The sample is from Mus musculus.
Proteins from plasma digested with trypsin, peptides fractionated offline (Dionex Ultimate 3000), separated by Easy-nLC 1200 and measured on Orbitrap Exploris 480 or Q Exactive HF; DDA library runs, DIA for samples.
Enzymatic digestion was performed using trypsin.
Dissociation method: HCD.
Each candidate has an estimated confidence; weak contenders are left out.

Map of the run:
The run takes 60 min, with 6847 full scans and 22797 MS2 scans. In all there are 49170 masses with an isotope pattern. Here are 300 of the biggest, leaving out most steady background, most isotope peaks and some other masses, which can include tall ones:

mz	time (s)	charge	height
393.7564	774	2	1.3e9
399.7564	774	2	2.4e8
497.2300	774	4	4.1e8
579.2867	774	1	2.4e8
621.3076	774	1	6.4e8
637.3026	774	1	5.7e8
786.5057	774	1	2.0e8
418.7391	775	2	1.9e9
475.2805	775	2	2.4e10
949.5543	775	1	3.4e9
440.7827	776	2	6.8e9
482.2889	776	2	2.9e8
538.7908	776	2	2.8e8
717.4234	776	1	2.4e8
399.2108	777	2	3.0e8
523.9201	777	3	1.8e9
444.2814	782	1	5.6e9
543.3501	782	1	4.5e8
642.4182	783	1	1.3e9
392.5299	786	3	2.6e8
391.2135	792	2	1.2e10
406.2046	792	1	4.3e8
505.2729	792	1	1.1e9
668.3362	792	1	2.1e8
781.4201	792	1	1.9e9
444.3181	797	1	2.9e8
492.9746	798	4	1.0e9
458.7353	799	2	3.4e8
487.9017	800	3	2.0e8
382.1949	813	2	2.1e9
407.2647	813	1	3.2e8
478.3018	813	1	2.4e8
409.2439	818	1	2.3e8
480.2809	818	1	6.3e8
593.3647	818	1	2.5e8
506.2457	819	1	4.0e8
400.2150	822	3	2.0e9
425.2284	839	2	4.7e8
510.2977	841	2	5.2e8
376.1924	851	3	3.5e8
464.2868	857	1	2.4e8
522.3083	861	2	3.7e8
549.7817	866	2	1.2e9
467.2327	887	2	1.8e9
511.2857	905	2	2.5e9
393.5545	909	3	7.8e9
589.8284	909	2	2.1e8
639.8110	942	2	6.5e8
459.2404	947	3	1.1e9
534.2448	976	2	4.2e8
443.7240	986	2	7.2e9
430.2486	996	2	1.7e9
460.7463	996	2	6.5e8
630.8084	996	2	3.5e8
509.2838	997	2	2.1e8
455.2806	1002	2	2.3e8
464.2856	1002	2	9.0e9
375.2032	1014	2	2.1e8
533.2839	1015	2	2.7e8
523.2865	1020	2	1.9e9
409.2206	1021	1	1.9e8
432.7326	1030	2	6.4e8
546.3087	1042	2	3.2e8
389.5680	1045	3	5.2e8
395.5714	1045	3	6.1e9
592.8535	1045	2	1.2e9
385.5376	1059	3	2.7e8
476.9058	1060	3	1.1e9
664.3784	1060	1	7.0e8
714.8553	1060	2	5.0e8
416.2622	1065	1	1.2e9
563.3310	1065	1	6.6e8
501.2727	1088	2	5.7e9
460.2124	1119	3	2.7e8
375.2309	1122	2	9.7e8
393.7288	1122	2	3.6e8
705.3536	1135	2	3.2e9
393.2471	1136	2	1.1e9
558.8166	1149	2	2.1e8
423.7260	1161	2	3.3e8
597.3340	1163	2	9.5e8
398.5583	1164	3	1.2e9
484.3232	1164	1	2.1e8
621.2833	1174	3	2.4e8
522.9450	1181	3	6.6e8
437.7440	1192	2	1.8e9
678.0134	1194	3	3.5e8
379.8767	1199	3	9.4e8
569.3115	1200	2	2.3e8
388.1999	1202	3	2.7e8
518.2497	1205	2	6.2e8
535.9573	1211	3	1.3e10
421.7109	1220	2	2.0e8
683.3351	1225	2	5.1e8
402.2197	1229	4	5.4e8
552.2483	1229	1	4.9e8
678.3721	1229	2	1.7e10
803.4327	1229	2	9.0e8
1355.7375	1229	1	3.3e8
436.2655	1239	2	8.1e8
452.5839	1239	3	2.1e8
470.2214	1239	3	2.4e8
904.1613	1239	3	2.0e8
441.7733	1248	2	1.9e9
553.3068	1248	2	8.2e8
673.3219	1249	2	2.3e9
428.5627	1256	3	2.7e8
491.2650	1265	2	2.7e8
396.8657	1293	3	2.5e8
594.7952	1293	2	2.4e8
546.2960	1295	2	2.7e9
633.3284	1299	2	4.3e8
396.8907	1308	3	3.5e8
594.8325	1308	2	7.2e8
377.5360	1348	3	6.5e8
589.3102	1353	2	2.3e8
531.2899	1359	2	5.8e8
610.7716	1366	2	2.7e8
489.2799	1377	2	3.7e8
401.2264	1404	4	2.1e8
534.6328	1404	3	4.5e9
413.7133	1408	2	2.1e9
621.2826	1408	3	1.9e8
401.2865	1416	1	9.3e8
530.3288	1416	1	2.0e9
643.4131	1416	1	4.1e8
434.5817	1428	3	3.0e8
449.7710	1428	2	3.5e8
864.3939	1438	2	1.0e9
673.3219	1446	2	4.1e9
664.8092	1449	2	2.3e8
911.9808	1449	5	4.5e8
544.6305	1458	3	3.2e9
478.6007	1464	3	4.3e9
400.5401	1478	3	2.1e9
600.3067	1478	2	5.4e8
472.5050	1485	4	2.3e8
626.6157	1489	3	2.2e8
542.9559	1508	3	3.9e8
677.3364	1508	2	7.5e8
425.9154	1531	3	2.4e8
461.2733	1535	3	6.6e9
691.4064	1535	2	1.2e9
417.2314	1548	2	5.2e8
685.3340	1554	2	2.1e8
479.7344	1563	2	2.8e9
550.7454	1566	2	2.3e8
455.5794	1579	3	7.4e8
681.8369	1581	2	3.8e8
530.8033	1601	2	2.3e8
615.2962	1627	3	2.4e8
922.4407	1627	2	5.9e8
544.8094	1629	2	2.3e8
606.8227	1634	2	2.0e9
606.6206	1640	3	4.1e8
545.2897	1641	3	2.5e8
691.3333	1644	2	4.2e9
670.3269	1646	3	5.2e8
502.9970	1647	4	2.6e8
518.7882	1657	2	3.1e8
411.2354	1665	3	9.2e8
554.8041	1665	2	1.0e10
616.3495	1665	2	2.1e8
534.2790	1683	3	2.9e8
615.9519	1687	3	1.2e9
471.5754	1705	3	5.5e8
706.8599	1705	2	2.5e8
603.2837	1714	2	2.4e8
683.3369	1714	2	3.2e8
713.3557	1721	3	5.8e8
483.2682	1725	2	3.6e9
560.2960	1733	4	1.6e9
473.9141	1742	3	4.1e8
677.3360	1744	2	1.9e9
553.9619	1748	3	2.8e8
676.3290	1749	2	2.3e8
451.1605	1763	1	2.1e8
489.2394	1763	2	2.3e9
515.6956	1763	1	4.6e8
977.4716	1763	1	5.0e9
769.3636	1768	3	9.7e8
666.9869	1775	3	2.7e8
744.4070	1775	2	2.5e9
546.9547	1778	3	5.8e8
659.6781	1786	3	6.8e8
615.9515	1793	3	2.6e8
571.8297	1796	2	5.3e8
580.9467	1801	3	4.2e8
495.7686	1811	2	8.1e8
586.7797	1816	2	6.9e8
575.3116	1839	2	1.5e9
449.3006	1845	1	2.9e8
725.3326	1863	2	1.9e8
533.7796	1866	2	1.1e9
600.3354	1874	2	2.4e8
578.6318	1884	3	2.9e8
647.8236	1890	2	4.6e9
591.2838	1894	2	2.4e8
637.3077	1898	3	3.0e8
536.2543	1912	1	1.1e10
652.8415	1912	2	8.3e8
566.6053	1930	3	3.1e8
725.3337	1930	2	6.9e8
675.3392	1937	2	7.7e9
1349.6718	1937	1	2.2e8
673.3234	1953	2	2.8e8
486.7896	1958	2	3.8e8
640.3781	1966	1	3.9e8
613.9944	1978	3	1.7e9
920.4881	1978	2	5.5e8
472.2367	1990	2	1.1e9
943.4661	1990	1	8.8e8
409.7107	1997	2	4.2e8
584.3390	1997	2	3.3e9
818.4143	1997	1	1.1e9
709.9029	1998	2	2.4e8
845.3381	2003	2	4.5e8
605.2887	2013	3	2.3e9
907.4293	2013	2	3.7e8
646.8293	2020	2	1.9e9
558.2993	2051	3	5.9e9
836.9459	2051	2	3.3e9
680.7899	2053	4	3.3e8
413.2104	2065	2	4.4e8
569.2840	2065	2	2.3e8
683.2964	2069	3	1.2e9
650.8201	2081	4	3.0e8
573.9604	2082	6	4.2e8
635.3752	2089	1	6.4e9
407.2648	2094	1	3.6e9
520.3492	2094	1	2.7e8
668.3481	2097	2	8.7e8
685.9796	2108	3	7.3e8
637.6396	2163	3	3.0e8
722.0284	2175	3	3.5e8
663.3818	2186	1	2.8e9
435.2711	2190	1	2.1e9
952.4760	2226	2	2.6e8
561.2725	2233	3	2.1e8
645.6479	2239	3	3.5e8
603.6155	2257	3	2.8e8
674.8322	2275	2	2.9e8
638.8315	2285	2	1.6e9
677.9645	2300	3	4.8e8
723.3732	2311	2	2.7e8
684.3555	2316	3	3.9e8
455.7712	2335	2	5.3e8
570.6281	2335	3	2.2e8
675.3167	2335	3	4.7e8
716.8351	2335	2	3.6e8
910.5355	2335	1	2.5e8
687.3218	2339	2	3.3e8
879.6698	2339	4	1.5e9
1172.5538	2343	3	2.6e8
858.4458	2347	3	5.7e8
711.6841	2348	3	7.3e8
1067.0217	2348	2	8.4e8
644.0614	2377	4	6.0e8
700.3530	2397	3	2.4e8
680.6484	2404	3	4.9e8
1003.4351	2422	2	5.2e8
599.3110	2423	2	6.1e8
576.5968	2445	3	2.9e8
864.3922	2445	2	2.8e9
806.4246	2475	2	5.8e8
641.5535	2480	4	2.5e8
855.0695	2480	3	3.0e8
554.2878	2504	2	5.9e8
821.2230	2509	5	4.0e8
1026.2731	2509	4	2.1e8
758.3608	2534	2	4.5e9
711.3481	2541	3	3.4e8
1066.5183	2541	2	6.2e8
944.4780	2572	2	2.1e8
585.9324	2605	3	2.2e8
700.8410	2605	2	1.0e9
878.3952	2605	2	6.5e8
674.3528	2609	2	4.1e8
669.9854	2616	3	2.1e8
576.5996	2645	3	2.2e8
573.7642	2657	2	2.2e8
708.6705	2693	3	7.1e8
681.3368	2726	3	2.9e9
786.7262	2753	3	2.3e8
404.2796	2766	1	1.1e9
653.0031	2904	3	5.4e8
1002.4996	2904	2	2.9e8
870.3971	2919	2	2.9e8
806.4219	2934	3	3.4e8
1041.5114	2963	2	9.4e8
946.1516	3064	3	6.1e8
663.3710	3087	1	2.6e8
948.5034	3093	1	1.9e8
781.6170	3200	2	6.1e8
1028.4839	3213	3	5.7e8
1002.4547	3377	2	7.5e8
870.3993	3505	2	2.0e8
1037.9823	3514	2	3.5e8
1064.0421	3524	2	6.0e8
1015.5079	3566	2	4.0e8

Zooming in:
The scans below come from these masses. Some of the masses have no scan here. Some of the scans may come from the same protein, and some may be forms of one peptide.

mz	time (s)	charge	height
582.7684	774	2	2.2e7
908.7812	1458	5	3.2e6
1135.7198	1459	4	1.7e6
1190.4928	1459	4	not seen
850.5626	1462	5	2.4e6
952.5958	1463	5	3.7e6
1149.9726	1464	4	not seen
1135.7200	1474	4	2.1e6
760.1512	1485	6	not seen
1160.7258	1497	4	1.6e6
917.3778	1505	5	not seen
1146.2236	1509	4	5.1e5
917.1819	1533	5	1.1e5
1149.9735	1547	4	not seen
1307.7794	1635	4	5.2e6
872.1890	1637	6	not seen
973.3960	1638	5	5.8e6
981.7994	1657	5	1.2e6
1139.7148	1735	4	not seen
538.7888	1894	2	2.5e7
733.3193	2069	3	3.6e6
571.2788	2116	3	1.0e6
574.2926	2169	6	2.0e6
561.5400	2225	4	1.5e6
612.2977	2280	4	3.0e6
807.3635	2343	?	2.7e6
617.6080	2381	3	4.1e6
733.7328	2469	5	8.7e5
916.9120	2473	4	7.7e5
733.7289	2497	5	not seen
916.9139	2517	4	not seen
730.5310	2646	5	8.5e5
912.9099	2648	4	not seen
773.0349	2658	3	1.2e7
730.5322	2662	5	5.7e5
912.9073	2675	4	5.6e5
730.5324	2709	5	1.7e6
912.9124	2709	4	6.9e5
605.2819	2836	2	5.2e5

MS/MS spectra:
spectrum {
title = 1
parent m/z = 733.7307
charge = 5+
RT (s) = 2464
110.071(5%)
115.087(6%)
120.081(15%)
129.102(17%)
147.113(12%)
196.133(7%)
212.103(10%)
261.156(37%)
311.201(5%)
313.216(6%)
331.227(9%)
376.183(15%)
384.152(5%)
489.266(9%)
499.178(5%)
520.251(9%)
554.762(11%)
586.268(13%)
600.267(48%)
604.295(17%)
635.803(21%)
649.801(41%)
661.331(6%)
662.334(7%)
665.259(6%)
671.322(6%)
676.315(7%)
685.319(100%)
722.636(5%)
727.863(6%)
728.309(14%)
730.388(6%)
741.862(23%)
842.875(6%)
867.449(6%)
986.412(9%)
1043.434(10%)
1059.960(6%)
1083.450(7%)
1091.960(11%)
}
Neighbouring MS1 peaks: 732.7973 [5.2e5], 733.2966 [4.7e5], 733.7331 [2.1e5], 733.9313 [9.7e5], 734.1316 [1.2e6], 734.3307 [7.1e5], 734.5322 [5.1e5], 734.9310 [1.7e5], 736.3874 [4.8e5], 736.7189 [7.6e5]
What each peak is: y1 +K (147.113), y2 +N (261.156), y3 +N(+0.98) (376.183), y4 +I (489.266), y5 +D (604.295), y14++ (842.875), y17++ +GDD (986.412), y18++ +N (1043.434), y19++ +P (1091.960), y19+++ (728.309), b6 (730.388), b7 +H (867.449), b9++ +GD (520.251), b10++ +C(+57.02) (600.267), b11++ +V (649.801), b12++ +A (685.319), b13++ +L (741.862), y1-H2O (129.102), y19-CH4SO++ (1059.960), y19-NH3++ (1083.450), b12-H2O++ (676.315), int PN (212.103), int PNGD (384.152), int PNGDD (499.178), imm(H) (110.071), imm(F) (120.081)
Potential peptides:
  ERFPSLHGDC(+57.02)VALPNGDDGEC(+57.02)RGNLFM(+15.99)DIN(+0.98)NK | likely
  ERFPSLHGDC(+57.02)VALPNGDDGEC(+57.02)RGNLFM(+15.99)DINN(+0.98)K | long shot
The doubt is over which residue is modified.

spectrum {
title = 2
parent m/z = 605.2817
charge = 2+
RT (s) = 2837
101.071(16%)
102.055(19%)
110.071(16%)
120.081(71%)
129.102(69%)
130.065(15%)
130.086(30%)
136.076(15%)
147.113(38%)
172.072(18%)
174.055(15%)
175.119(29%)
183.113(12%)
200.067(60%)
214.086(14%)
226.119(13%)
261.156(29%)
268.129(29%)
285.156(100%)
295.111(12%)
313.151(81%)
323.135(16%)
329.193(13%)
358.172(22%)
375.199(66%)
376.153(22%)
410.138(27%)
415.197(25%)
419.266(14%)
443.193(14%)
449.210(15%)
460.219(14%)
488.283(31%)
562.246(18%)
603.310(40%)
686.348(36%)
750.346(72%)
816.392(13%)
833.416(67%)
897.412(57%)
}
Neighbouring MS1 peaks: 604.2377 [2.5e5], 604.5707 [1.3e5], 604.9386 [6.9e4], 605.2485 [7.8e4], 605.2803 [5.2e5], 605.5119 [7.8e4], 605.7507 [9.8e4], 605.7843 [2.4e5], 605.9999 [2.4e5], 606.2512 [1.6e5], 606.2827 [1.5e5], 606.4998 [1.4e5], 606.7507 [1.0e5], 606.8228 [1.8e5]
What each peak is: y1 +K (147.113), y2 +N (261.156), y3 +N (375.199), y4 +I (488.283), y5 +D (603.310), y6 +M(+15.99) (750.346), y7 +F (897.412), y7++ (449.210), b2 +(+27.99)-GN (200.067), b3 +L (313.151), b4 +F (460.219), y1-H2O (129.102), y1-NH3 (130.086), y3-NH3 (358.172), y6-CH4SO (686.348), y7-CH4SO (833.416), b4-NH3 (443.193), a2 (172.072), a3 (285.156), int FM(+15.99) (295.111), int M(+15.99)DI (376.153), int FM(+15.99)D (410.138), imm(F) (120.081)
Potential peptides:
  (+27.99)-GNLFM(+15.99)DINNK | very likely

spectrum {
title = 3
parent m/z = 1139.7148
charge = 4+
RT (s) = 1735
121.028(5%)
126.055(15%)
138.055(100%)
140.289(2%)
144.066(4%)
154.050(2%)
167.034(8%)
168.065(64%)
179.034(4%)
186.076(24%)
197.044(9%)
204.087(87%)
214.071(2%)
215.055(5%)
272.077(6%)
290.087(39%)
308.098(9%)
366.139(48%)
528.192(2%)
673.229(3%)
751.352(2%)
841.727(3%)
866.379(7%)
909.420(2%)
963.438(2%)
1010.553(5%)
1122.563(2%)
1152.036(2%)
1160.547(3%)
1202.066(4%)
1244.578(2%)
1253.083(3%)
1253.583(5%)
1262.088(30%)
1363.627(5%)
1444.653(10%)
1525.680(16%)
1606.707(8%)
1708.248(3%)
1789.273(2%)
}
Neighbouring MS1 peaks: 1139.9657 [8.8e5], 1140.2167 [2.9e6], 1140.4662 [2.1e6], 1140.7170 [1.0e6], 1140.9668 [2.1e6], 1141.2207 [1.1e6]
What each peak is: none made
Potential peptides: none found

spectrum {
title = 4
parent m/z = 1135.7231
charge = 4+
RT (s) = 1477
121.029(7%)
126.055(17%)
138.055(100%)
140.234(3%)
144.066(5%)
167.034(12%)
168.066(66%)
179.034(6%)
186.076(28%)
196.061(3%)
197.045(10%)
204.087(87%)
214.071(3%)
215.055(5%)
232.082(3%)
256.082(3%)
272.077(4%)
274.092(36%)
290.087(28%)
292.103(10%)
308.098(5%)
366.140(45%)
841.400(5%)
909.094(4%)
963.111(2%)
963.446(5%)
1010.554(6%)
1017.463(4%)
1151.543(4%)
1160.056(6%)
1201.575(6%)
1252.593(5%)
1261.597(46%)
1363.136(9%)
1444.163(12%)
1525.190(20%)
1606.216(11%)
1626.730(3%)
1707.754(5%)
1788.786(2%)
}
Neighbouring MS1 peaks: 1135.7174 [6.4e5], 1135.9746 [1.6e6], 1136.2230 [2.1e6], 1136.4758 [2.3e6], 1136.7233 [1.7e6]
What each peak is: none made
Potential peptides: not identified

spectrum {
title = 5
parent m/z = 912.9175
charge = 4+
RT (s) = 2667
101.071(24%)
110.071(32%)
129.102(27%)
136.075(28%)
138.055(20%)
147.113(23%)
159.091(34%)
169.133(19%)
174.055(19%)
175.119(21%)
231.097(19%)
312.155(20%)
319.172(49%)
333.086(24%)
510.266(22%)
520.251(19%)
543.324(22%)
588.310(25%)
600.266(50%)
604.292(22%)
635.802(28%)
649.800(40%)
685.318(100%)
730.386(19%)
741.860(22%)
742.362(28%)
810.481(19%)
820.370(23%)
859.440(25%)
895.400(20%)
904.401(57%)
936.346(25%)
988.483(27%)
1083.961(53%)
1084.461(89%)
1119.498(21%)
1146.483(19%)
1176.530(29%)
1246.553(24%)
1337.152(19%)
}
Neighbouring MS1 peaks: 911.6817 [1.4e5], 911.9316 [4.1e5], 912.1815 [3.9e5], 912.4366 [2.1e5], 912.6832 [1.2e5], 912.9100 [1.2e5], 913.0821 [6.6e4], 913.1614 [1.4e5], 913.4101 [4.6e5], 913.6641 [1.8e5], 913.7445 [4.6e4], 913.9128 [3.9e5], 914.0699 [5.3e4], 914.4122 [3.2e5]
What each peak is: y1 +K (147.113), y5 (604.292), b6 (730.386), b9++ +HGD (520.251), b10++ +C(+57.02) (600.266), b11++ +V (649.800), b12++ +A (685.318), b13++ +L (741.860), y1-H2O (129.102), int GDC(+57.02) (333.086), imm(H) (110.071), b13++ M+1 (742.362)
Potential peptides:
  ERFPSLHGDC(+57.02)VALPNGDDGEC(+57.02)RGNLFMDINN(+0.98)K | toss-up
  ERFPSLHGDC(+57.02)VALPNGDDGEC(+57.02)RGNLFMDIN(+0.98)NK | long shot
  ERFPSLHGDC(+57.02)VALPN(+0.98)GDDGEC(+57.02)RGNLFMDINNK | long shot
The doubt is over which residue is modified.

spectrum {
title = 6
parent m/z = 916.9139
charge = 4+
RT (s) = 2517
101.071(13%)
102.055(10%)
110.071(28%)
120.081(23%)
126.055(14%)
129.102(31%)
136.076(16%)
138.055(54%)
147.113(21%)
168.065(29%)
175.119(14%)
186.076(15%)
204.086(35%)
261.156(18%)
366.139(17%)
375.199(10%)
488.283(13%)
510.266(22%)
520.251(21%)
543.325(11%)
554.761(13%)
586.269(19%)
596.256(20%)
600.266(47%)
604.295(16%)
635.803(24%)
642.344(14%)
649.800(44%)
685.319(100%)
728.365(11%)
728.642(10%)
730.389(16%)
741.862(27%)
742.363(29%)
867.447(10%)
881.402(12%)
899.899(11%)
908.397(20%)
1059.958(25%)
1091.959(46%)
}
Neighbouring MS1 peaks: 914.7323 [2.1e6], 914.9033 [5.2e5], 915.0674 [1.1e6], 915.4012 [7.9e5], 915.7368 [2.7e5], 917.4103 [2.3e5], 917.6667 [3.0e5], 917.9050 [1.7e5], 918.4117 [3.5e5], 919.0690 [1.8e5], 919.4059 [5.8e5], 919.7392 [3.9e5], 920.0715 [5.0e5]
Relative to scan 2, this peptide measures about 2455.08 Da heavier. Shared peaks include scan 2's y1, y2, y3 and y4.
What each peak is: y1 +K (147.113), y2 +N (261.156), y3 +N (375.199), y4 +I (488.283), y15++ (899.899), y19++ (1091.959), b6 (730.389), b7 +H (867.447), b9++ +GD (520.251), b10++ +C(+57.02) (600.266), b11++ +V (649.800), b12++ +A (685.319), b13++ +L (741.862), y1-H2O (129.102), y19-CH4SO++ (1059.958), a1 (102.055), imm(H) (110.071), imm(F) (120.081), b13++ M+1 (742.363)
Potential peptides:
  ERFPSLHGDC(+57.02)VALPN(+0.98)GDDGEC(+57.02)RGNLFM(+15.99)DINNK | likely

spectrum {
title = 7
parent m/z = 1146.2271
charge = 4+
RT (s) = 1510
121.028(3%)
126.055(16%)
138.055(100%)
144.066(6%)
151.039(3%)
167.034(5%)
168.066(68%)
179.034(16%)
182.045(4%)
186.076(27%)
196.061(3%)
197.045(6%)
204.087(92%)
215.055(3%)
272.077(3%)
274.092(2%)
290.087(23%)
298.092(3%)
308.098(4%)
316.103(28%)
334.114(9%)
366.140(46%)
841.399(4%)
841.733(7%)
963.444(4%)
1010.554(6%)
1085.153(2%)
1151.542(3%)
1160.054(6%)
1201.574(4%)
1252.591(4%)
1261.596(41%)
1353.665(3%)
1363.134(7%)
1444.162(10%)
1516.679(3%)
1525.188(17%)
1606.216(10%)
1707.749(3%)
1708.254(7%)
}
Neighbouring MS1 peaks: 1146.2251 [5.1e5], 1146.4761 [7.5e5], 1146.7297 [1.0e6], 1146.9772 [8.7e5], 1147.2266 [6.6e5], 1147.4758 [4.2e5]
What each peak is: none made
Potential peptides: unassigned

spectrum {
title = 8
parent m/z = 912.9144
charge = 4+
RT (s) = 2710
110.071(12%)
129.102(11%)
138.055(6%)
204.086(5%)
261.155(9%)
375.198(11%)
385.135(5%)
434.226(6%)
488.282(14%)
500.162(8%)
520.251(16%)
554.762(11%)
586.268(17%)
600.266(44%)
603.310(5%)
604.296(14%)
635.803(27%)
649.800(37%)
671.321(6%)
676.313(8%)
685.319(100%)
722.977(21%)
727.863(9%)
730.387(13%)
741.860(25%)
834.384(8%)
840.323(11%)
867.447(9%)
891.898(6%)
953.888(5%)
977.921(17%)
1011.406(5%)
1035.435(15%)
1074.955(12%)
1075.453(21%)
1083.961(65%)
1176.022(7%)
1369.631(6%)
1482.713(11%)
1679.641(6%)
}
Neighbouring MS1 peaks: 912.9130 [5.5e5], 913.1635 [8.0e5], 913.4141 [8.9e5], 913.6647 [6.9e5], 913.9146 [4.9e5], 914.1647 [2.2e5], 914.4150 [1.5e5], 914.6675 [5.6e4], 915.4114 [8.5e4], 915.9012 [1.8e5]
Against scan 2, the neutral mass is about 2439.08 Da heavier. The peaks in common include that scan's y2, y3, y4 and y5.
What each peak is: y2 +NK (261.155), y3 +N (375.198), y4 +I (488.282), y5 +D (603.310), y14++ (834.384), y15++ +D (891.898), y17++ +GD (977.921), y18++ +N(+0.98) (1035.435), y19++ +P (1083.961), y19+++ (722.977), y21++ +AL (1176.022), b6 (730.387), b7 +H (867.447), b7++ (434.226), b9++ +GD (520.251), b10++ +C(+57.02) (600.266), b11++ +V (649.800), b12 +A (1369.631), b12++ (685.319), b13 +L (1482.713), b13++ (741.860), y1-H2O (129.102), y19-H2O++ (1074.955), b12-H2O++ (676.313), int PN(+0.98)GD (385.135), int PN(+0.98)GDD (500.162), imm(H) (110.071), y19-H2O++ M+1 (1075.453)
Potential peptides:
  ERFPSLHGDC(+57.02)VALPN(+0.98)GDDGEC(+57.02)RGNLFMDINNK | very likely

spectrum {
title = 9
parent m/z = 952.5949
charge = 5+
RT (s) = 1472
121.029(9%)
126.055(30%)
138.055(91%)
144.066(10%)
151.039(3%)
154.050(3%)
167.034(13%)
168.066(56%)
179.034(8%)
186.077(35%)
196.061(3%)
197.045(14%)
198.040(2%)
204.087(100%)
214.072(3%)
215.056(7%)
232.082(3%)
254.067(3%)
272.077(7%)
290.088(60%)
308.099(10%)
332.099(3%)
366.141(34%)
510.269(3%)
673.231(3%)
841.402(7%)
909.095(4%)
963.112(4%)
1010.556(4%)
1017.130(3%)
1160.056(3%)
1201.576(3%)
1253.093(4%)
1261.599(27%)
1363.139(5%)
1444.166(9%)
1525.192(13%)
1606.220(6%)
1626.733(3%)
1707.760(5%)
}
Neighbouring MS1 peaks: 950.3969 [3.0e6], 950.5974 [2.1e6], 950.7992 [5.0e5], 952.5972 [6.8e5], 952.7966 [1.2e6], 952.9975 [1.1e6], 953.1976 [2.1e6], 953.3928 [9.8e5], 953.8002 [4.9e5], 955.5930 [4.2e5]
What each peak is: none made
Potential peptides: no reliable match

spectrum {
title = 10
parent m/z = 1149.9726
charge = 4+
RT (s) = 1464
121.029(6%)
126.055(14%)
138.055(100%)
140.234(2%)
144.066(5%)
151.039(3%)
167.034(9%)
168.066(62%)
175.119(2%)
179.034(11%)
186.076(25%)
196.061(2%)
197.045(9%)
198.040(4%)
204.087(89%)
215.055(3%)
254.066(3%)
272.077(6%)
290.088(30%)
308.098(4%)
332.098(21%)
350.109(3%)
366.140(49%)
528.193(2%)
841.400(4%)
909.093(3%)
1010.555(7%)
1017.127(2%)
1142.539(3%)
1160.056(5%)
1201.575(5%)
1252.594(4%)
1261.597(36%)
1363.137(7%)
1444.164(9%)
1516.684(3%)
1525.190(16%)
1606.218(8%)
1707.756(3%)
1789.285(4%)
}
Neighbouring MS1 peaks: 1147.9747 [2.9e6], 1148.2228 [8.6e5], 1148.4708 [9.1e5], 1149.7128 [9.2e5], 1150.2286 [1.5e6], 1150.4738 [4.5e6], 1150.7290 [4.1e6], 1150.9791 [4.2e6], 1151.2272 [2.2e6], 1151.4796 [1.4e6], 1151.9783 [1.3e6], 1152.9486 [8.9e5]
What each peak is: none made
Potential peptides: unknown

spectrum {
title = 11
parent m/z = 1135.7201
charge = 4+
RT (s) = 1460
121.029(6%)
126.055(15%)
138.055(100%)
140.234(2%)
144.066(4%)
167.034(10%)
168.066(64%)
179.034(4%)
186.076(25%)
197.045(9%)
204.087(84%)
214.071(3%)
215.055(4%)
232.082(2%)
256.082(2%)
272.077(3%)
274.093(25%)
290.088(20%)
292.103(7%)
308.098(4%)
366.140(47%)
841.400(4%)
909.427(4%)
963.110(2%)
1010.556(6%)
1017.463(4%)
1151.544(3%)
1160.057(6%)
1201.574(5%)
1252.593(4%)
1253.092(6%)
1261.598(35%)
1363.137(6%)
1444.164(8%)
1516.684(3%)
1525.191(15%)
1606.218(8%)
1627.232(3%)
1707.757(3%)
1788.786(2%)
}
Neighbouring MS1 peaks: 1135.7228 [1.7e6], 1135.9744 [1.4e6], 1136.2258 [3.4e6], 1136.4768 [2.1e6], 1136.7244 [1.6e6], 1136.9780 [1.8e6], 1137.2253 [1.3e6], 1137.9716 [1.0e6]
What each peak is: none made
Potential peptides: unidentified

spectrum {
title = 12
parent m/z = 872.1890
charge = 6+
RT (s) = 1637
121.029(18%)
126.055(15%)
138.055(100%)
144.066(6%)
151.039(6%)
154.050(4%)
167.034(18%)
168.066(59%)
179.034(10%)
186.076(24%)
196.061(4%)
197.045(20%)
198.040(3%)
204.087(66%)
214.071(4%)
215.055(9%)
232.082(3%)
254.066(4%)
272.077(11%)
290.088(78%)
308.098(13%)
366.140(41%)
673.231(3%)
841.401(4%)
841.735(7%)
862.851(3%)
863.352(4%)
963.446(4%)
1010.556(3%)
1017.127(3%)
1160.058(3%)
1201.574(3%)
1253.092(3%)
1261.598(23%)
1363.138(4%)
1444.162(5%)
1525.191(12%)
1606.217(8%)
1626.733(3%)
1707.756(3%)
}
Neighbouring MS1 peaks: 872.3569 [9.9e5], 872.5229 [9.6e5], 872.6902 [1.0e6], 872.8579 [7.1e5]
What each peak is: none made
Potential peptides: no peptide assigned

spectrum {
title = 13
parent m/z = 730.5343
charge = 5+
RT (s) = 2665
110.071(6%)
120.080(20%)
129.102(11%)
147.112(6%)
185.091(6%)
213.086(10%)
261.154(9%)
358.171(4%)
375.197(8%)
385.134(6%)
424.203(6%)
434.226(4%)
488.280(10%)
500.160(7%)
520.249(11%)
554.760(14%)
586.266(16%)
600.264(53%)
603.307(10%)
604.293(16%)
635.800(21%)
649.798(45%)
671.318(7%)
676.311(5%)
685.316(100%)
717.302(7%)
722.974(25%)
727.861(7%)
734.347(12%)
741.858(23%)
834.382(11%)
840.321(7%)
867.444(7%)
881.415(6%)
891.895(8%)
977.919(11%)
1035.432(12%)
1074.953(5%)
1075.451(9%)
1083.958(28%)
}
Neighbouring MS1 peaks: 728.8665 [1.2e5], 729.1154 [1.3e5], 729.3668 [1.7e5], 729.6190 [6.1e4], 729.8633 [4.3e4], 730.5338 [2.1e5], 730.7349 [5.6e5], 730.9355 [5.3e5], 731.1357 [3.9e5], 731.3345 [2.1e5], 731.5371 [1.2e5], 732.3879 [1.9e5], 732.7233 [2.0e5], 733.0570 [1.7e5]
Same neutral mass as scan 8, at another charge. Recurring here: that scan's y4, y5, y14++, y15++, y17++, y18++, y19++ and y19+++.
What each peak is: y1 +K (147.112), y2 +N (261.154), y3 +N (375.197), y4 +I (488.280), y5 +D (603.307), y6 +M (734.347), y7 +F (881.415), y14++ (834.382), y15++ +D (891.895), y17++ +GD (977.919), y18++ +N(+0.98) (1035.432), y19++ +P (1083.958), y19+++ (722.974), b7 (867.444), b7++ (434.226), b9++ +GD (520.249), b10++ +C(+57.02) (600.264), b11++ +V (649.798), b12++ +A (685.316), b13++ +L (741.858), y1-H2O (129.102), y3-NH3 (358.171), y19-H2O++ (1074.953), b12-H2O++ (676.311), int PS (185.091), int PN(+0.98) (213.086), int PN(+0.98)GD (385.134), int PN(+0.98)GDD (500.160), imm(H) (110.071), imm(F) (120.080), y19-H2O++ M+1 (1075.451)
Potential peptides:
  ERFPSLHGDC(+57.02)VALPN(+0.98)GDDGEC(+57.02)RGNLFMDINNK | near certain

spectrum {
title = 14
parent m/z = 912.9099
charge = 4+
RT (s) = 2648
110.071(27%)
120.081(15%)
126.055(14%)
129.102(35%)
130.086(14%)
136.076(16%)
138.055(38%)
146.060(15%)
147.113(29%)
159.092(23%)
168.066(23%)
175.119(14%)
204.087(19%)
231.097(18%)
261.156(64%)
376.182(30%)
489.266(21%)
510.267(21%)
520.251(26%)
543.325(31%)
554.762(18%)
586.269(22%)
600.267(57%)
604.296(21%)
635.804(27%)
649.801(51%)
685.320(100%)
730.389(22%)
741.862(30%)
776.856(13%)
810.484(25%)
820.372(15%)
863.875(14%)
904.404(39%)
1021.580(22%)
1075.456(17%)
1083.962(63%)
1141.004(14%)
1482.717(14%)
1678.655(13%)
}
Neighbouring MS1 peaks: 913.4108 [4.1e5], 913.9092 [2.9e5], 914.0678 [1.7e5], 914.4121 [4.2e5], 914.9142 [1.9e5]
The same precursor as scan 8. A modification may sit on another residue here, which would move the fragments between the two sites. The peaks in common include scan 8's b6, b9++, b10++, b11++, b12++, b13, b13++ and y2.
What each peak is: y1 +K (147.113), y2 +N (261.156), y3 +N(+0.98) (376.182), y4 +I (489.266), y5 +D (604.296), b6 (730.389), b9++ +HGD (520.251), b10++ +C(+57.02) (600.267), b11++ +V (649.801), b12++ +A (685.320), b13 +L (1482.717), b13++ (741.862), y1-H2O (129.102), y1-NH3 (130.086), imm(H) (110.071), imm(F) (120.081)
Potential peptides:
  ERFPSLHGDC(+57.02)VALPNGDDGEC(+57.02)RGNLFMDIN(+0.98)NK | very likely
  ERFPSLHGDC(+57.02)VALPNGDDGEC(+57.02)RGNLFMDINN(+0.98)K | long shot
The doubt is over which residue is modified.

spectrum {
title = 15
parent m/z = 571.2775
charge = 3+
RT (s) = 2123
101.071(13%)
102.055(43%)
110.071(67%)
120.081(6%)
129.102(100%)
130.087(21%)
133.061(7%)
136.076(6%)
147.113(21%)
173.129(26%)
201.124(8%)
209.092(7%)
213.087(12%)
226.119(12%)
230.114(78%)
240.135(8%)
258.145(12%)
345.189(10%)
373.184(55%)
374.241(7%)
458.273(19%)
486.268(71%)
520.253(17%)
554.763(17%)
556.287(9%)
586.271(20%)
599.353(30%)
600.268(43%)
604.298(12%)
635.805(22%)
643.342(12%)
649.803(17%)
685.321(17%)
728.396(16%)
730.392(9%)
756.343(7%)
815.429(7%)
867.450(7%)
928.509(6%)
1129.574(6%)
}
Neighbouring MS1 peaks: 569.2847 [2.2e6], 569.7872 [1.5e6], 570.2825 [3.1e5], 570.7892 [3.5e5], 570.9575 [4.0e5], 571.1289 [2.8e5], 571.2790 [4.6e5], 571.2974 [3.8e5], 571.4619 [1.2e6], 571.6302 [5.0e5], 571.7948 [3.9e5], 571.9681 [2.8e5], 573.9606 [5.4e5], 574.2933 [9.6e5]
Relative to scan 14, the neutral mass is about 1936.80 Da lighter. Shared peaks include that scan's b6, b9++, b10++, b11++ and b12++.
What each peak is: y1 +N (133.061), y2 +P (230.114), b6 (730.392), b7 +H (867.450), b9++ +GD (520.253), b10++ +C(+57.02) (600.268), b11++ +V (649.803), b12++ +A (685.321), y2-NH3 (213.087), a1 (102.055), imm(H) (110.071), imm(F) (120.081)
Potential peptides:
  ERFPSLHGDC(+57.02)VALPN | near certain

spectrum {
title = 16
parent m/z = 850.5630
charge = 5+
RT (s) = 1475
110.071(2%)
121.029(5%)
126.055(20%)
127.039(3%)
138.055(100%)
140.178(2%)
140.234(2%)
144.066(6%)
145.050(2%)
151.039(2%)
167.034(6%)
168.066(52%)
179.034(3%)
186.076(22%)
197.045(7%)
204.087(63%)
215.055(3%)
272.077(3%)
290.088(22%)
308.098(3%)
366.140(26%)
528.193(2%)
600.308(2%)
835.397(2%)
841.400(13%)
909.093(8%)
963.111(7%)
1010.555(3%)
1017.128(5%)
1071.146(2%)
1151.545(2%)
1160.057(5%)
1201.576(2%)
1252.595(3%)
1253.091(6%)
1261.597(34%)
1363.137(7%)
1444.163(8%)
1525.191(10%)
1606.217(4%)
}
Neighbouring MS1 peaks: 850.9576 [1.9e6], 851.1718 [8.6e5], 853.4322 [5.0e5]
What each peak is: none made
Potential peptides: none found

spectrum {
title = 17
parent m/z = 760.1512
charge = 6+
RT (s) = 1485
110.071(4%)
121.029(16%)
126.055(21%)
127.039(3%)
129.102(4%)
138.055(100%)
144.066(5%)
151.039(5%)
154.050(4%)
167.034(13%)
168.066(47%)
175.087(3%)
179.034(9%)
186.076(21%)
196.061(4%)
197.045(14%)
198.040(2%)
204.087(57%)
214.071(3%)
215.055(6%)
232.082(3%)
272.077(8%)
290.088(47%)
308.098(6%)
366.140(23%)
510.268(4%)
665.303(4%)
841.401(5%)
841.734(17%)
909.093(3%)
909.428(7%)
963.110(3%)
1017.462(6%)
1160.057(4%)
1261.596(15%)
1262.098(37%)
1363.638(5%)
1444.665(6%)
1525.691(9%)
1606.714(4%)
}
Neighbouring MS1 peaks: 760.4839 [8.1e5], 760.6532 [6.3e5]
What each peak is: none made
Potential peptides: not identified

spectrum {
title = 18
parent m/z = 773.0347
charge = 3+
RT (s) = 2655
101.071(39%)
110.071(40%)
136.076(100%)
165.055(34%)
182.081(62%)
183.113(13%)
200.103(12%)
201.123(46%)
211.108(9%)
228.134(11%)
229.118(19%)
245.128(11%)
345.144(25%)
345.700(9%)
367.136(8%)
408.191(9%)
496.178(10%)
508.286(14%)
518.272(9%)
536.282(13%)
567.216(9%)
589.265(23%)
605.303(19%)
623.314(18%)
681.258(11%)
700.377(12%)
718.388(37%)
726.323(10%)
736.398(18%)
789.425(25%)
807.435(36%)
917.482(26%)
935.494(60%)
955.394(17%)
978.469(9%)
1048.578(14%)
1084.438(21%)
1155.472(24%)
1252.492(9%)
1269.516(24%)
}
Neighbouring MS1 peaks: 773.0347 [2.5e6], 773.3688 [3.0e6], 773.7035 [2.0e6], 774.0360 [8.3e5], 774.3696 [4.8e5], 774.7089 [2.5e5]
What each peak is: y1 +Y (182.081), y2 +Y (345.144), y4 +PF (589.265), y5 +H (726.323), y7 +ND (955.394), y8 +E (1084.438), y9 +A (1155.472), y10 +N (1269.516), b2 +EV (229.118), b5 +LGH (536.282), b6 +S (623.314), b7 +I (736.398), b8 +A (807.435), b9 +Q (935.494), b10 +L (1048.578), y10-NH3 (1252.492), b2-H2O (211.108), b5-H2O (518.272), b6-H2O (605.303), b7-H2O (718.388), b8-H2O (789.425), b9-H2O (917.482), b18-NH3++ (978.469), a2 (201.123), a5 (508.286), int AQ (200.103), int LN (228.134), int PF (245.128), int NDH (367.136), int PFY (408.191), int ENDH (496.178), imm(Q) (101.071), imm(H) (110.071), imm(Y) (136.076)
Potential peptides:
  EVLGHSIAQLNAENDHPFYY | near certain

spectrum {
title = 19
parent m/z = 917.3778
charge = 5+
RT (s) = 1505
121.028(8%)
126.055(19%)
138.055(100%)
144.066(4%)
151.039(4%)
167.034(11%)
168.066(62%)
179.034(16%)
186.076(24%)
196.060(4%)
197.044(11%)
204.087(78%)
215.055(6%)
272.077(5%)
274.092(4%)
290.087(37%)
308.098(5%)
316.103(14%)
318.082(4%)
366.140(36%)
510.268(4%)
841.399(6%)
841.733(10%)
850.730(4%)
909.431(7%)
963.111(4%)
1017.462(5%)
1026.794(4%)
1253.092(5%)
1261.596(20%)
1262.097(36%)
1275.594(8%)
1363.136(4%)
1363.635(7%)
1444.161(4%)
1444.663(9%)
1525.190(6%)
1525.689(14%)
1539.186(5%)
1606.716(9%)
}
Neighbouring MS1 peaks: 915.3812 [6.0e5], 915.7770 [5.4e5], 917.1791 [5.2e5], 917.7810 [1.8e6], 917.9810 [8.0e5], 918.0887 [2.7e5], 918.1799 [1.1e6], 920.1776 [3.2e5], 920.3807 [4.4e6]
What each peak is: none made
Potential peptides: none found

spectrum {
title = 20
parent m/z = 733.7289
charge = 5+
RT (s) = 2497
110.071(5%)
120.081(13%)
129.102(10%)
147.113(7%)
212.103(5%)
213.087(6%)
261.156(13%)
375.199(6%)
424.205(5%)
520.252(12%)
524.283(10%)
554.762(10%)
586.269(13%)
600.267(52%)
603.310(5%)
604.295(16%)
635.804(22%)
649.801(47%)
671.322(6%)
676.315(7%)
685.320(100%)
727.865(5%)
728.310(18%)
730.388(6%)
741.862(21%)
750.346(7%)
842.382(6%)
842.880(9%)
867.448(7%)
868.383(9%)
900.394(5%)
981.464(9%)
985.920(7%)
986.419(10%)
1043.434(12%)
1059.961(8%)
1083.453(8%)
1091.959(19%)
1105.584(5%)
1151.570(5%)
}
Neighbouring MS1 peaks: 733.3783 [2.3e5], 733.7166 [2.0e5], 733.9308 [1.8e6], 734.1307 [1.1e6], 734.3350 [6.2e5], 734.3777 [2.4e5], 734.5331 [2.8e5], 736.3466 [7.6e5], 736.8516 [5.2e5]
Against scan 13, the neutral mass is about 15.97 Da heavier. Recurring here: that scan's b10++, b11++, b12++, b13++, y1, y2, y3 and y5. Moved by the same mass, divided by the ion's charge: scan 13's y14++ to 842.382, y17++ to 985.920, y18++ to 1043.434, y19++ to 1091.959, y19+++ to 728.310.
What each peak is: y1 +K (147.113), y2 +N (261.156), y3 +N (375.199), y5 +DI (603.310), y6 +M(+15.99) (750.346), y14++ (842.382), y17++ +GDD (985.920), y18++ +N(+0.98) (1043.434), y19++ +P (1091.959), y19+++ (728.310), b6 (730.388), b7 +H (867.448), b9++ +GD (520.252), b10++ +C(+57.02) (600.267), b11++ +V (649.801), b12++ +A (685.320), b13++ +L (741.862), y1-H2O (129.102), y19-CH4SO++ (1059.961), y19-NH3++ (1083.453), b12-H2O++ (676.315), int PN(+0.98) (213.087), imm(H) (110.071), imm(F) (120.081), y14++ M+1 (842.880), y17++ M+1 (986.419)
Potential peptides:
  ERFPSLHGDC(+57.02)VALPN(+0.98)GDDGEC(+57.02)RGNLFM(+15.99)DINNK | likely
  ERFPSLHGDC(+57.02)VALPNGDDGEC(+57.02)RGN(+0.98)LFM(+15.99)DINNK | long shot
The doubt is over which residue is modified.

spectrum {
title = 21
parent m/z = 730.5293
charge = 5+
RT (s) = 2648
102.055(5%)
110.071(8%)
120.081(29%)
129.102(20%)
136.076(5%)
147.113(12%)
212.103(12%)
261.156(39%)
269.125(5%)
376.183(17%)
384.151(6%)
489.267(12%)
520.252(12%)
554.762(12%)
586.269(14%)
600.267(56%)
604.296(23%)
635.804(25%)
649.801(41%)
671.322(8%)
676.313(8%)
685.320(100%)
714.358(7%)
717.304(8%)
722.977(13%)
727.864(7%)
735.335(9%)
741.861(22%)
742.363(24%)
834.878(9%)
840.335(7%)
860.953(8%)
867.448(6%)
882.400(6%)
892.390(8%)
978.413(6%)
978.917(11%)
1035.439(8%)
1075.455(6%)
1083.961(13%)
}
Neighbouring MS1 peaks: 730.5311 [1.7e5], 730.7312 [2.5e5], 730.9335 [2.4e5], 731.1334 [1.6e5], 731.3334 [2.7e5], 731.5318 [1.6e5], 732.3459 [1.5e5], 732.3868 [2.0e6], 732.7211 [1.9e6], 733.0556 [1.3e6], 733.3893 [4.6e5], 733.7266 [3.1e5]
Same neutral mass as scan 14, at another charge and at about the same time. The peaks in common include that scan's b11++, b12++, b13++, y1, y2, y3, y4 and y5.
What each peak is: y1 +K (147.113), y2 +N (261.156), y3 +N(+0.98) (376.183), y4 +I (489.267), y5 +D (604.296), y6 +M (735.335), y7 +F (882.400), y14++ (834.878), y15++ +D (892.390), y17++ +GD (978.413), y18++ +N (1035.439), b7 (867.448), b9++ +GD (520.252), b10++ +C(+57.02) (600.267), b11++ +V (649.801), b12++ +A (685.320), b13++ +L (741.861), y1-H2O (129.102), b2-NH3 (269.125), b12-H2O++ (676.313), a1 (102.055), int PN (212.103), int PNGD (384.151), imm(H) (110.071), imm(F) (120.081), b13++ M+1 (742.363), y17++ M+1 (978.917)
Potential peptides:
  ERFPSLHGDC(+57.02)VALPNGDDGEC(+57.02)RGNLFMDIN(+0.98)NK | very likely
  ERFPSLHGDC(+57.02)VALPNGDDGEC(+57.02)RGNLFMDINN(+0.98)K | long shot
The doubt is over which residue is modified.

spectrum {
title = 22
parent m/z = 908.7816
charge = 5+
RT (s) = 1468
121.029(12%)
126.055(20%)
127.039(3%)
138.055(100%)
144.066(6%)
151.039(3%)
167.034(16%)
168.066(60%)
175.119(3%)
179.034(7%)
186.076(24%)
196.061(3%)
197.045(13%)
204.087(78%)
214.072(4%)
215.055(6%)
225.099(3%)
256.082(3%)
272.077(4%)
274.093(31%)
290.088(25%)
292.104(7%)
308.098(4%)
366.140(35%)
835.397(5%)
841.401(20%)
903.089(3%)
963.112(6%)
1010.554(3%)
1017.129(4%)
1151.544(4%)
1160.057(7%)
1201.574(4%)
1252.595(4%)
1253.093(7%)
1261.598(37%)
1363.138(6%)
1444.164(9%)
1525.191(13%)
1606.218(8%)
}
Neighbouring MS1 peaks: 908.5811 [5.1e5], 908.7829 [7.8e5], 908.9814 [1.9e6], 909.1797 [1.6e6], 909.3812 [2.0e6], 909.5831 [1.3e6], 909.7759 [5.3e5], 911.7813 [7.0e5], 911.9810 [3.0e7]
What each peak is: none made
Potential peptides: no reliable match

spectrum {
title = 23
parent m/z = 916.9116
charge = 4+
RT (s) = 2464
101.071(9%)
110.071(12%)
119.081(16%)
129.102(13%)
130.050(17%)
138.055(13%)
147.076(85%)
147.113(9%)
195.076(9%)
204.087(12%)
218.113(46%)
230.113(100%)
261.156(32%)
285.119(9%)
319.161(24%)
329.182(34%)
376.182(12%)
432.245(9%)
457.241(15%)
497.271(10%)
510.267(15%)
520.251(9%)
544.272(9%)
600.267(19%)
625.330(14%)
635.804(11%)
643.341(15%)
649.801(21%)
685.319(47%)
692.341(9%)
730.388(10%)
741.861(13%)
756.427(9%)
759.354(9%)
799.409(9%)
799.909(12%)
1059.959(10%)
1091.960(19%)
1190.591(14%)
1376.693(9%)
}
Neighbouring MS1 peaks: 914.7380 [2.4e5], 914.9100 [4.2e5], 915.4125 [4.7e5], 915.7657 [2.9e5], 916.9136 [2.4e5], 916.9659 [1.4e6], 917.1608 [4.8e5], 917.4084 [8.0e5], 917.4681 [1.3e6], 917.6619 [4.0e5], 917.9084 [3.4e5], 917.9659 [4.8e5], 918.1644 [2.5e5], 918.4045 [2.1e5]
Compared with scan 13, this peptide measures about 15.98 Da heavier. Shared peaks include scan 13's b9++, b10++, b11++, b12++, b13++, y1 and y2. Moved by the same mass, divided by the ion's charge: that scan's y19++ to 1091.960.
What each peak is: y1 +K (147.113), y2 +N (261.156), y3 +N(+0.98) (376.182), y19++ (1091.960), b6 (730.388), b9++ +HGD (520.251), b10++ +C(+57.02) (600.267), b11++ +V (649.801), b12++ +A (685.319), b13++ +L (741.861), y1-H2O (129.102), y19-CH4SO++ (1059.959), imm(H) (110.071)
Potential peptides:
  ERFPSLHGDC(+57.02)VALPNGDDGEC(+57.02)RGNLFM(+15.99)DIN(+0.98)NK | likely
  ERFPSLHGDC(+57.02)VALPN(+0.98)GDDGEC(+57.02)RGNLFM(+15.99)DINNK | long shot
The doubt is over which residue is modified.

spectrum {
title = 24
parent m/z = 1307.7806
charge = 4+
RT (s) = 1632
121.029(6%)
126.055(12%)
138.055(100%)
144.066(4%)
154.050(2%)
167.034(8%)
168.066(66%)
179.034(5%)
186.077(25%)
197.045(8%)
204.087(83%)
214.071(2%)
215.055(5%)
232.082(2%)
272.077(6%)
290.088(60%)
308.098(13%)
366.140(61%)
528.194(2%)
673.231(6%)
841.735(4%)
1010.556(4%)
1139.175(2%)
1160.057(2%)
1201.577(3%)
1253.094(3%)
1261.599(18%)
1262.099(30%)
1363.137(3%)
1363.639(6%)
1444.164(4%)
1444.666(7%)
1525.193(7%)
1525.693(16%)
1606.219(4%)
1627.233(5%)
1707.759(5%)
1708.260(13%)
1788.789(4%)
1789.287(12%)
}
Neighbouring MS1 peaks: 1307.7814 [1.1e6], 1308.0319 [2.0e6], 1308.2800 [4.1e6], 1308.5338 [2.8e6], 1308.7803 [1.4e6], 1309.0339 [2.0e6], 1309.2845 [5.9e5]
What each peak is: none made
Potential peptides: not identified

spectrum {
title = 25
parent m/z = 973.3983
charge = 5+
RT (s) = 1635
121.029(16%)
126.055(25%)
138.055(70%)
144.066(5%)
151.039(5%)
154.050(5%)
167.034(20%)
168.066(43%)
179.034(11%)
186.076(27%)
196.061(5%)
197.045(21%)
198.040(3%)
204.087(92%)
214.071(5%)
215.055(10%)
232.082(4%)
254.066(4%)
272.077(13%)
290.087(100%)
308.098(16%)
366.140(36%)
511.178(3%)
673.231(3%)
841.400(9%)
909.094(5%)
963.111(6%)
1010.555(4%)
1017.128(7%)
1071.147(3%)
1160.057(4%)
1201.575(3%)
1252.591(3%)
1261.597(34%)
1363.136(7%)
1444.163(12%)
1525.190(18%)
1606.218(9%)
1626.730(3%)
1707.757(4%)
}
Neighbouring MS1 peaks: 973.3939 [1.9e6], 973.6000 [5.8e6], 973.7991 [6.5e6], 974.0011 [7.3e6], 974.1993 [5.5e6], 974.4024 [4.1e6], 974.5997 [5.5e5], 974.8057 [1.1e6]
What each peak is: none made
Potential peptides: unassigned

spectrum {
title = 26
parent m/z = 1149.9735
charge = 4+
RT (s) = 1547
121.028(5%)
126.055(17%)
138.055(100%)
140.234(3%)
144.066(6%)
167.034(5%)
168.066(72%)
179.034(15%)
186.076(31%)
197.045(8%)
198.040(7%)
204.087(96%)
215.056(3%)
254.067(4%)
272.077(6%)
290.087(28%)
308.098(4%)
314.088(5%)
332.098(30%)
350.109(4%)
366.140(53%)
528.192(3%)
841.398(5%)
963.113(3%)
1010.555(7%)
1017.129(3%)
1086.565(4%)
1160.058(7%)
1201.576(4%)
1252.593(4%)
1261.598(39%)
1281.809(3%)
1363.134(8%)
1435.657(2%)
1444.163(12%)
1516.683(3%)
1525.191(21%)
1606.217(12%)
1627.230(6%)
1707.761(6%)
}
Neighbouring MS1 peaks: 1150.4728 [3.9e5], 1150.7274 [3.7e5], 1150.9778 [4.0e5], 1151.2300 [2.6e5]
What each peak is: none made
Potential peptides: unknown

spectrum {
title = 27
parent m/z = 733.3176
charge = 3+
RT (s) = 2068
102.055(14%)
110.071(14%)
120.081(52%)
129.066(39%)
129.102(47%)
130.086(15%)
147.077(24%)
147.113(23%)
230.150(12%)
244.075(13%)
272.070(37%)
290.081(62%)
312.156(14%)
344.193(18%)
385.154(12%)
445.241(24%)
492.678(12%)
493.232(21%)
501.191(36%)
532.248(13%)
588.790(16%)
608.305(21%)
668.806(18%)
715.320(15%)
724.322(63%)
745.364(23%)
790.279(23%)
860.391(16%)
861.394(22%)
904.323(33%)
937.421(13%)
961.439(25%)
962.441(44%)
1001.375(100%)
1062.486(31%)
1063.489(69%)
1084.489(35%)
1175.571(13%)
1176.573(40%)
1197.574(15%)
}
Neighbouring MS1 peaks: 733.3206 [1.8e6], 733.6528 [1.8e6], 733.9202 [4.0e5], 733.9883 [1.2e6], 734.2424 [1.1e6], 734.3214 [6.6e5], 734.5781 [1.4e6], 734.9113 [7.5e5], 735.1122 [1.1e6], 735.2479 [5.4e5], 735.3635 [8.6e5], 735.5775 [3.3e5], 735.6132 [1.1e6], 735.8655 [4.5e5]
What each peak is: y7 (790.279), y8 +N (904.323), y9 +P (1001.375), y9++ (501.191), b4 (445.241), b10 (1084.489), b11 +L (1197.574), y9-NH3++ (492.678), imm(E) (102.055), imm(H) (110.071), imm(F) (120.081)
Potential peptides:
  FPSLHGDC(+57.02)VALPNGDD(-18.01)GEC(+57.02)R | long shot
  FPSLHGDC(+57.02)VALPNGD(-18.01)DGEC(+57.02)R | long shot
  FPSLHGDC(+57.02)VALPNGDDGE(-18.01)C(+57.02)R | long shot
The doubt is over which residue is modified.

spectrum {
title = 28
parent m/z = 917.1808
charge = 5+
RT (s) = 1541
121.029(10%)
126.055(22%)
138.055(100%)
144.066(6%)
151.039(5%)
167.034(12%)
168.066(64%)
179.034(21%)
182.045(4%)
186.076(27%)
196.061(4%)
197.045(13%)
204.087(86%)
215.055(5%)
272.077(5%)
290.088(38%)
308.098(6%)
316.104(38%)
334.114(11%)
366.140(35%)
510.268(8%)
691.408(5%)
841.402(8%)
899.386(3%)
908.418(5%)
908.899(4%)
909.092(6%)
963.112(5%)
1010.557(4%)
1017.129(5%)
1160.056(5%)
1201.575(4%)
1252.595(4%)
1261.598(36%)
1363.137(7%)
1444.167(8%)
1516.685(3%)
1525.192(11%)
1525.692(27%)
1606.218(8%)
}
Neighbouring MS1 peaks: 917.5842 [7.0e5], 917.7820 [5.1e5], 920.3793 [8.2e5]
What each peak is: none made
Potential peptides: none found

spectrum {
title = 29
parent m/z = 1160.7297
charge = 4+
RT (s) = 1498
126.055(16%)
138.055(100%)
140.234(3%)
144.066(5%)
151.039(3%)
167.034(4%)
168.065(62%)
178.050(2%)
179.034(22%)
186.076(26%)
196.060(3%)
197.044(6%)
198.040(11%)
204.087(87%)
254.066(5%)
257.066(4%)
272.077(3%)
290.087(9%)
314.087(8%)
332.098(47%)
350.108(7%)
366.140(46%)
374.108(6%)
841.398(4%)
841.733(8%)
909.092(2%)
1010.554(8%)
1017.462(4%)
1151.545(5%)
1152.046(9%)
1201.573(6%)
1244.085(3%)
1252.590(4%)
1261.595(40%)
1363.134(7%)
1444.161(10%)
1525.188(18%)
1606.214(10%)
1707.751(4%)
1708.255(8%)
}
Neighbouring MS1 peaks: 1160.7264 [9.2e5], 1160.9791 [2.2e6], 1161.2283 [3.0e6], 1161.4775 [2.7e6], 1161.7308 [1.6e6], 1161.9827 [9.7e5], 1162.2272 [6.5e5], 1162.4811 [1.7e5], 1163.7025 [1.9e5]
What each peak is: none made
Potential peptides: no peptide assigned

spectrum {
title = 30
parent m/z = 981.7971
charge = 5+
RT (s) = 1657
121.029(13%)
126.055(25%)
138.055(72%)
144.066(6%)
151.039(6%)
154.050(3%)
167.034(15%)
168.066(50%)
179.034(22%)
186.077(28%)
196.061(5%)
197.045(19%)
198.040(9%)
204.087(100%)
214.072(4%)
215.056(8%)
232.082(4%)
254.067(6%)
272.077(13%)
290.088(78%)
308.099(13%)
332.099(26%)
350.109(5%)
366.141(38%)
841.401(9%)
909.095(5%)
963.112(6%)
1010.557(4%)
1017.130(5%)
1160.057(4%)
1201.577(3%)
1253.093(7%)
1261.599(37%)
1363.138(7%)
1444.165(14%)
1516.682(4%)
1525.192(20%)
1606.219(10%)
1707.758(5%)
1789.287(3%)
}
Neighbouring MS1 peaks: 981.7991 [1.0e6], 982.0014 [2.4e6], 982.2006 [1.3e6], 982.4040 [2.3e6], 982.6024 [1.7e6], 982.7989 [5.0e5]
What each peak is: none made
Potential peptides: not identified

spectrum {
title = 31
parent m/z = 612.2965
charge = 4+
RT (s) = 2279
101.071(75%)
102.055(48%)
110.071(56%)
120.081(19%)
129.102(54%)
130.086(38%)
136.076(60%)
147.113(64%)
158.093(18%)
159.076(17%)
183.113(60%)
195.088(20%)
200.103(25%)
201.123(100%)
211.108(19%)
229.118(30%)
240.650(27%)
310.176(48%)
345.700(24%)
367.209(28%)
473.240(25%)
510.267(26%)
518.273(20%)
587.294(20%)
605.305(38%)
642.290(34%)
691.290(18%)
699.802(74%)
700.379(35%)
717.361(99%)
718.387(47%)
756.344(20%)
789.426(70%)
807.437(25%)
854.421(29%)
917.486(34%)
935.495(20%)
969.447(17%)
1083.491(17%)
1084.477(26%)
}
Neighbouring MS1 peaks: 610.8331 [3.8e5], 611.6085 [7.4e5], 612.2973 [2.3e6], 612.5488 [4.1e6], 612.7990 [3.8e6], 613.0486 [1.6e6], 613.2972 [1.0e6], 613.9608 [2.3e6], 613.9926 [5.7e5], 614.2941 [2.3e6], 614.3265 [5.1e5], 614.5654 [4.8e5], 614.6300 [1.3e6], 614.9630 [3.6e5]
Against scan 18, the neutral mass is about 129.07 Da heavier. Recurring here: scan 18's b2, b8 and b9.
What each peak is: y1 +K (147.113), y2 +Y (310.176), y3 +Y (473.240), y5 +PF (717.361), y6 +H (854.421), y7 +D (969.447), y8 +N (1083.491), y10++ +AE (642.290), y11++ +N(+0.98) (699.802), y12++ +L (756.344), b2 +EV (229.118), b8 (807.437), b9 +Q (935.495), y1-H2O (129.102), y1-NH3 (130.086), y11-NH3++ (691.290), b2-H2O (211.108), b5-H2O (518.273), b6-H2O (605.305), b7-H2O (718.387), b8-H2O (789.426), b9-H2O (917.486), a1 (102.055), a2 (201.123), int GH (195.088), int AQ (200.103), imm(Q) (101.071), imm(H) (110.071), imm(F) (120.081), imm(Y) (136.076)
Potential peptides:
  EVLGHSIAQLN(+0.98)AENDHPFYYK | very likely

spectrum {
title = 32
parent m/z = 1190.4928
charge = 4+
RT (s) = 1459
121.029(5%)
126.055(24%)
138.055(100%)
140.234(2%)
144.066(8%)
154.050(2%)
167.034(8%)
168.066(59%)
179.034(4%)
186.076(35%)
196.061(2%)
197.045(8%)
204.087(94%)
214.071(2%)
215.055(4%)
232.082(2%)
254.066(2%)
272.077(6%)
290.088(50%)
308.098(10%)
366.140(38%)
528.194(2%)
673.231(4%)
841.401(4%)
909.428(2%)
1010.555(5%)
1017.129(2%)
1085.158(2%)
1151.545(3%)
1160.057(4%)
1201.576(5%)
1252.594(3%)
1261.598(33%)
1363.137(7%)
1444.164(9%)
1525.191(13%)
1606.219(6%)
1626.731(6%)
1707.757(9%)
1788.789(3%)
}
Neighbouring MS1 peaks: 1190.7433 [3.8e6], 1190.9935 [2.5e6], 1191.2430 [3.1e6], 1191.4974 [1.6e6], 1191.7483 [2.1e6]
What each peak is: none made
Potential peptides: no reliable match

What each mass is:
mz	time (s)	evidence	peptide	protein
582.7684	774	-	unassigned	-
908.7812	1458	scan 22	unassigned	-
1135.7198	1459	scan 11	unassigned	-
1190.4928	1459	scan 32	unassigned	-
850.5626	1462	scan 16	unassigned	-
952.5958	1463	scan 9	unassigned	-
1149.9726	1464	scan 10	unassigned	-
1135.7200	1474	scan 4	unassigned	-
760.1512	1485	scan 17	unassigned	-
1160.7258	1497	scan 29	unassigned	-
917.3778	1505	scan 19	unassigned	-
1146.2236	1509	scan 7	unassigned	-
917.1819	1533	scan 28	unassigned	-
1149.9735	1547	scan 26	unassigned	-
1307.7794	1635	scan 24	unassigned	-
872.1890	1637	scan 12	unassigned	-
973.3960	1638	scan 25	unassigned	-
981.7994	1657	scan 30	unassigned	-
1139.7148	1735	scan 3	unassigned	-
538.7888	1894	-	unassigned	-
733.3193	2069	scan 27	FPSLHGDC(+57.02)VALPNGDD(-18.01)GEC(+57.02)R (only a guess)	Kng1, if the peptide is right
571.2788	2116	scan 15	ERFPSLHGDC(+57.02)VALPN	Kng1
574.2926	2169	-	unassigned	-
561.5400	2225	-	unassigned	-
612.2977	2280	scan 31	EVLGHSIAQLN(+0.98)AENDHPFYYK	Kng1
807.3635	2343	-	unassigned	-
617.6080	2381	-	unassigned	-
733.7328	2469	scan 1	ERFPSLHGDC(+57.02)VALPNGDDGEC(+57.02)RGNLFM(+15.99)DIN(+0.98)NK (site uncertain)	Kng1
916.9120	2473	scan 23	ERFPSLHGDC(+57.02)VALPNGDDGEC(+57.02)RGNLFM(+15.99)DIN(+0.98)NK (uncertain)	Kng1, if the peptide is right
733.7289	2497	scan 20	ERFPSLHGDC(+57.02)VALPN(+0.98)GDDGEC(+57.02)RGNLFM(+15.99)DINNK (site uncertain)	Kng1
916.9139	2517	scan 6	ERFPSLHGDC(+57.02)VALPN(+0.98)GDDGEC(+57.02)RGNLFM(+15.99)DINNK (uncertain)	Kng1, if the peptide is right
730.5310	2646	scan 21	ERFPSLHGDC(+57.02)VALPNGDDGEC(+57.02)RGNLFMDIN(+0.98)NK (site uncertain)	Kng1
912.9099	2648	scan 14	ERFPSLHGDC(+57.02)VALPNGDDGEC(+57.02)RGNLFMDIN(+0.98)NK (site uncertain)	Kng1
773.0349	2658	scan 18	EVLGHSIAQLNAENDHPFYY	Kng1
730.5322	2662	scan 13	ERFPSLHGDC(+57.02)VALPN(+0.98)GDDGEC(+57.02)RGNLFMDINNK	Kng1
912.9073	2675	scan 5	ERFPSLHGDC(+57.02)VALPNGDDGEC(+57.02)RGNLFMDINN(+0.98)K (uncertain)	Kng1, if the peptide is right
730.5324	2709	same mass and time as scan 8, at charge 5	ERFPSLHGDC(+57.02)VALPN(+0.98)GDDGEC(+57.02)RGNLFMDINNK	Kng1
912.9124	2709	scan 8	ERFPSLHGDC(+57.02)VALPN(+0.98)GDDGEC(+57.02)RGNLFMDINNK	Kng1
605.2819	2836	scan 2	(+27.99)-GNLFM(+15.99)DINNK	Kng1

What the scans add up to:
- Scans 1, 2, 8, 13, 14, 15, 18, 20, 21 and 31: 5 peptides of Kininogen-1 (Kng1, O08677). These scans cover residues 208-239 and 279-299 of its 661 residues. Scans 5, 6, 23 and 27 may belong here too.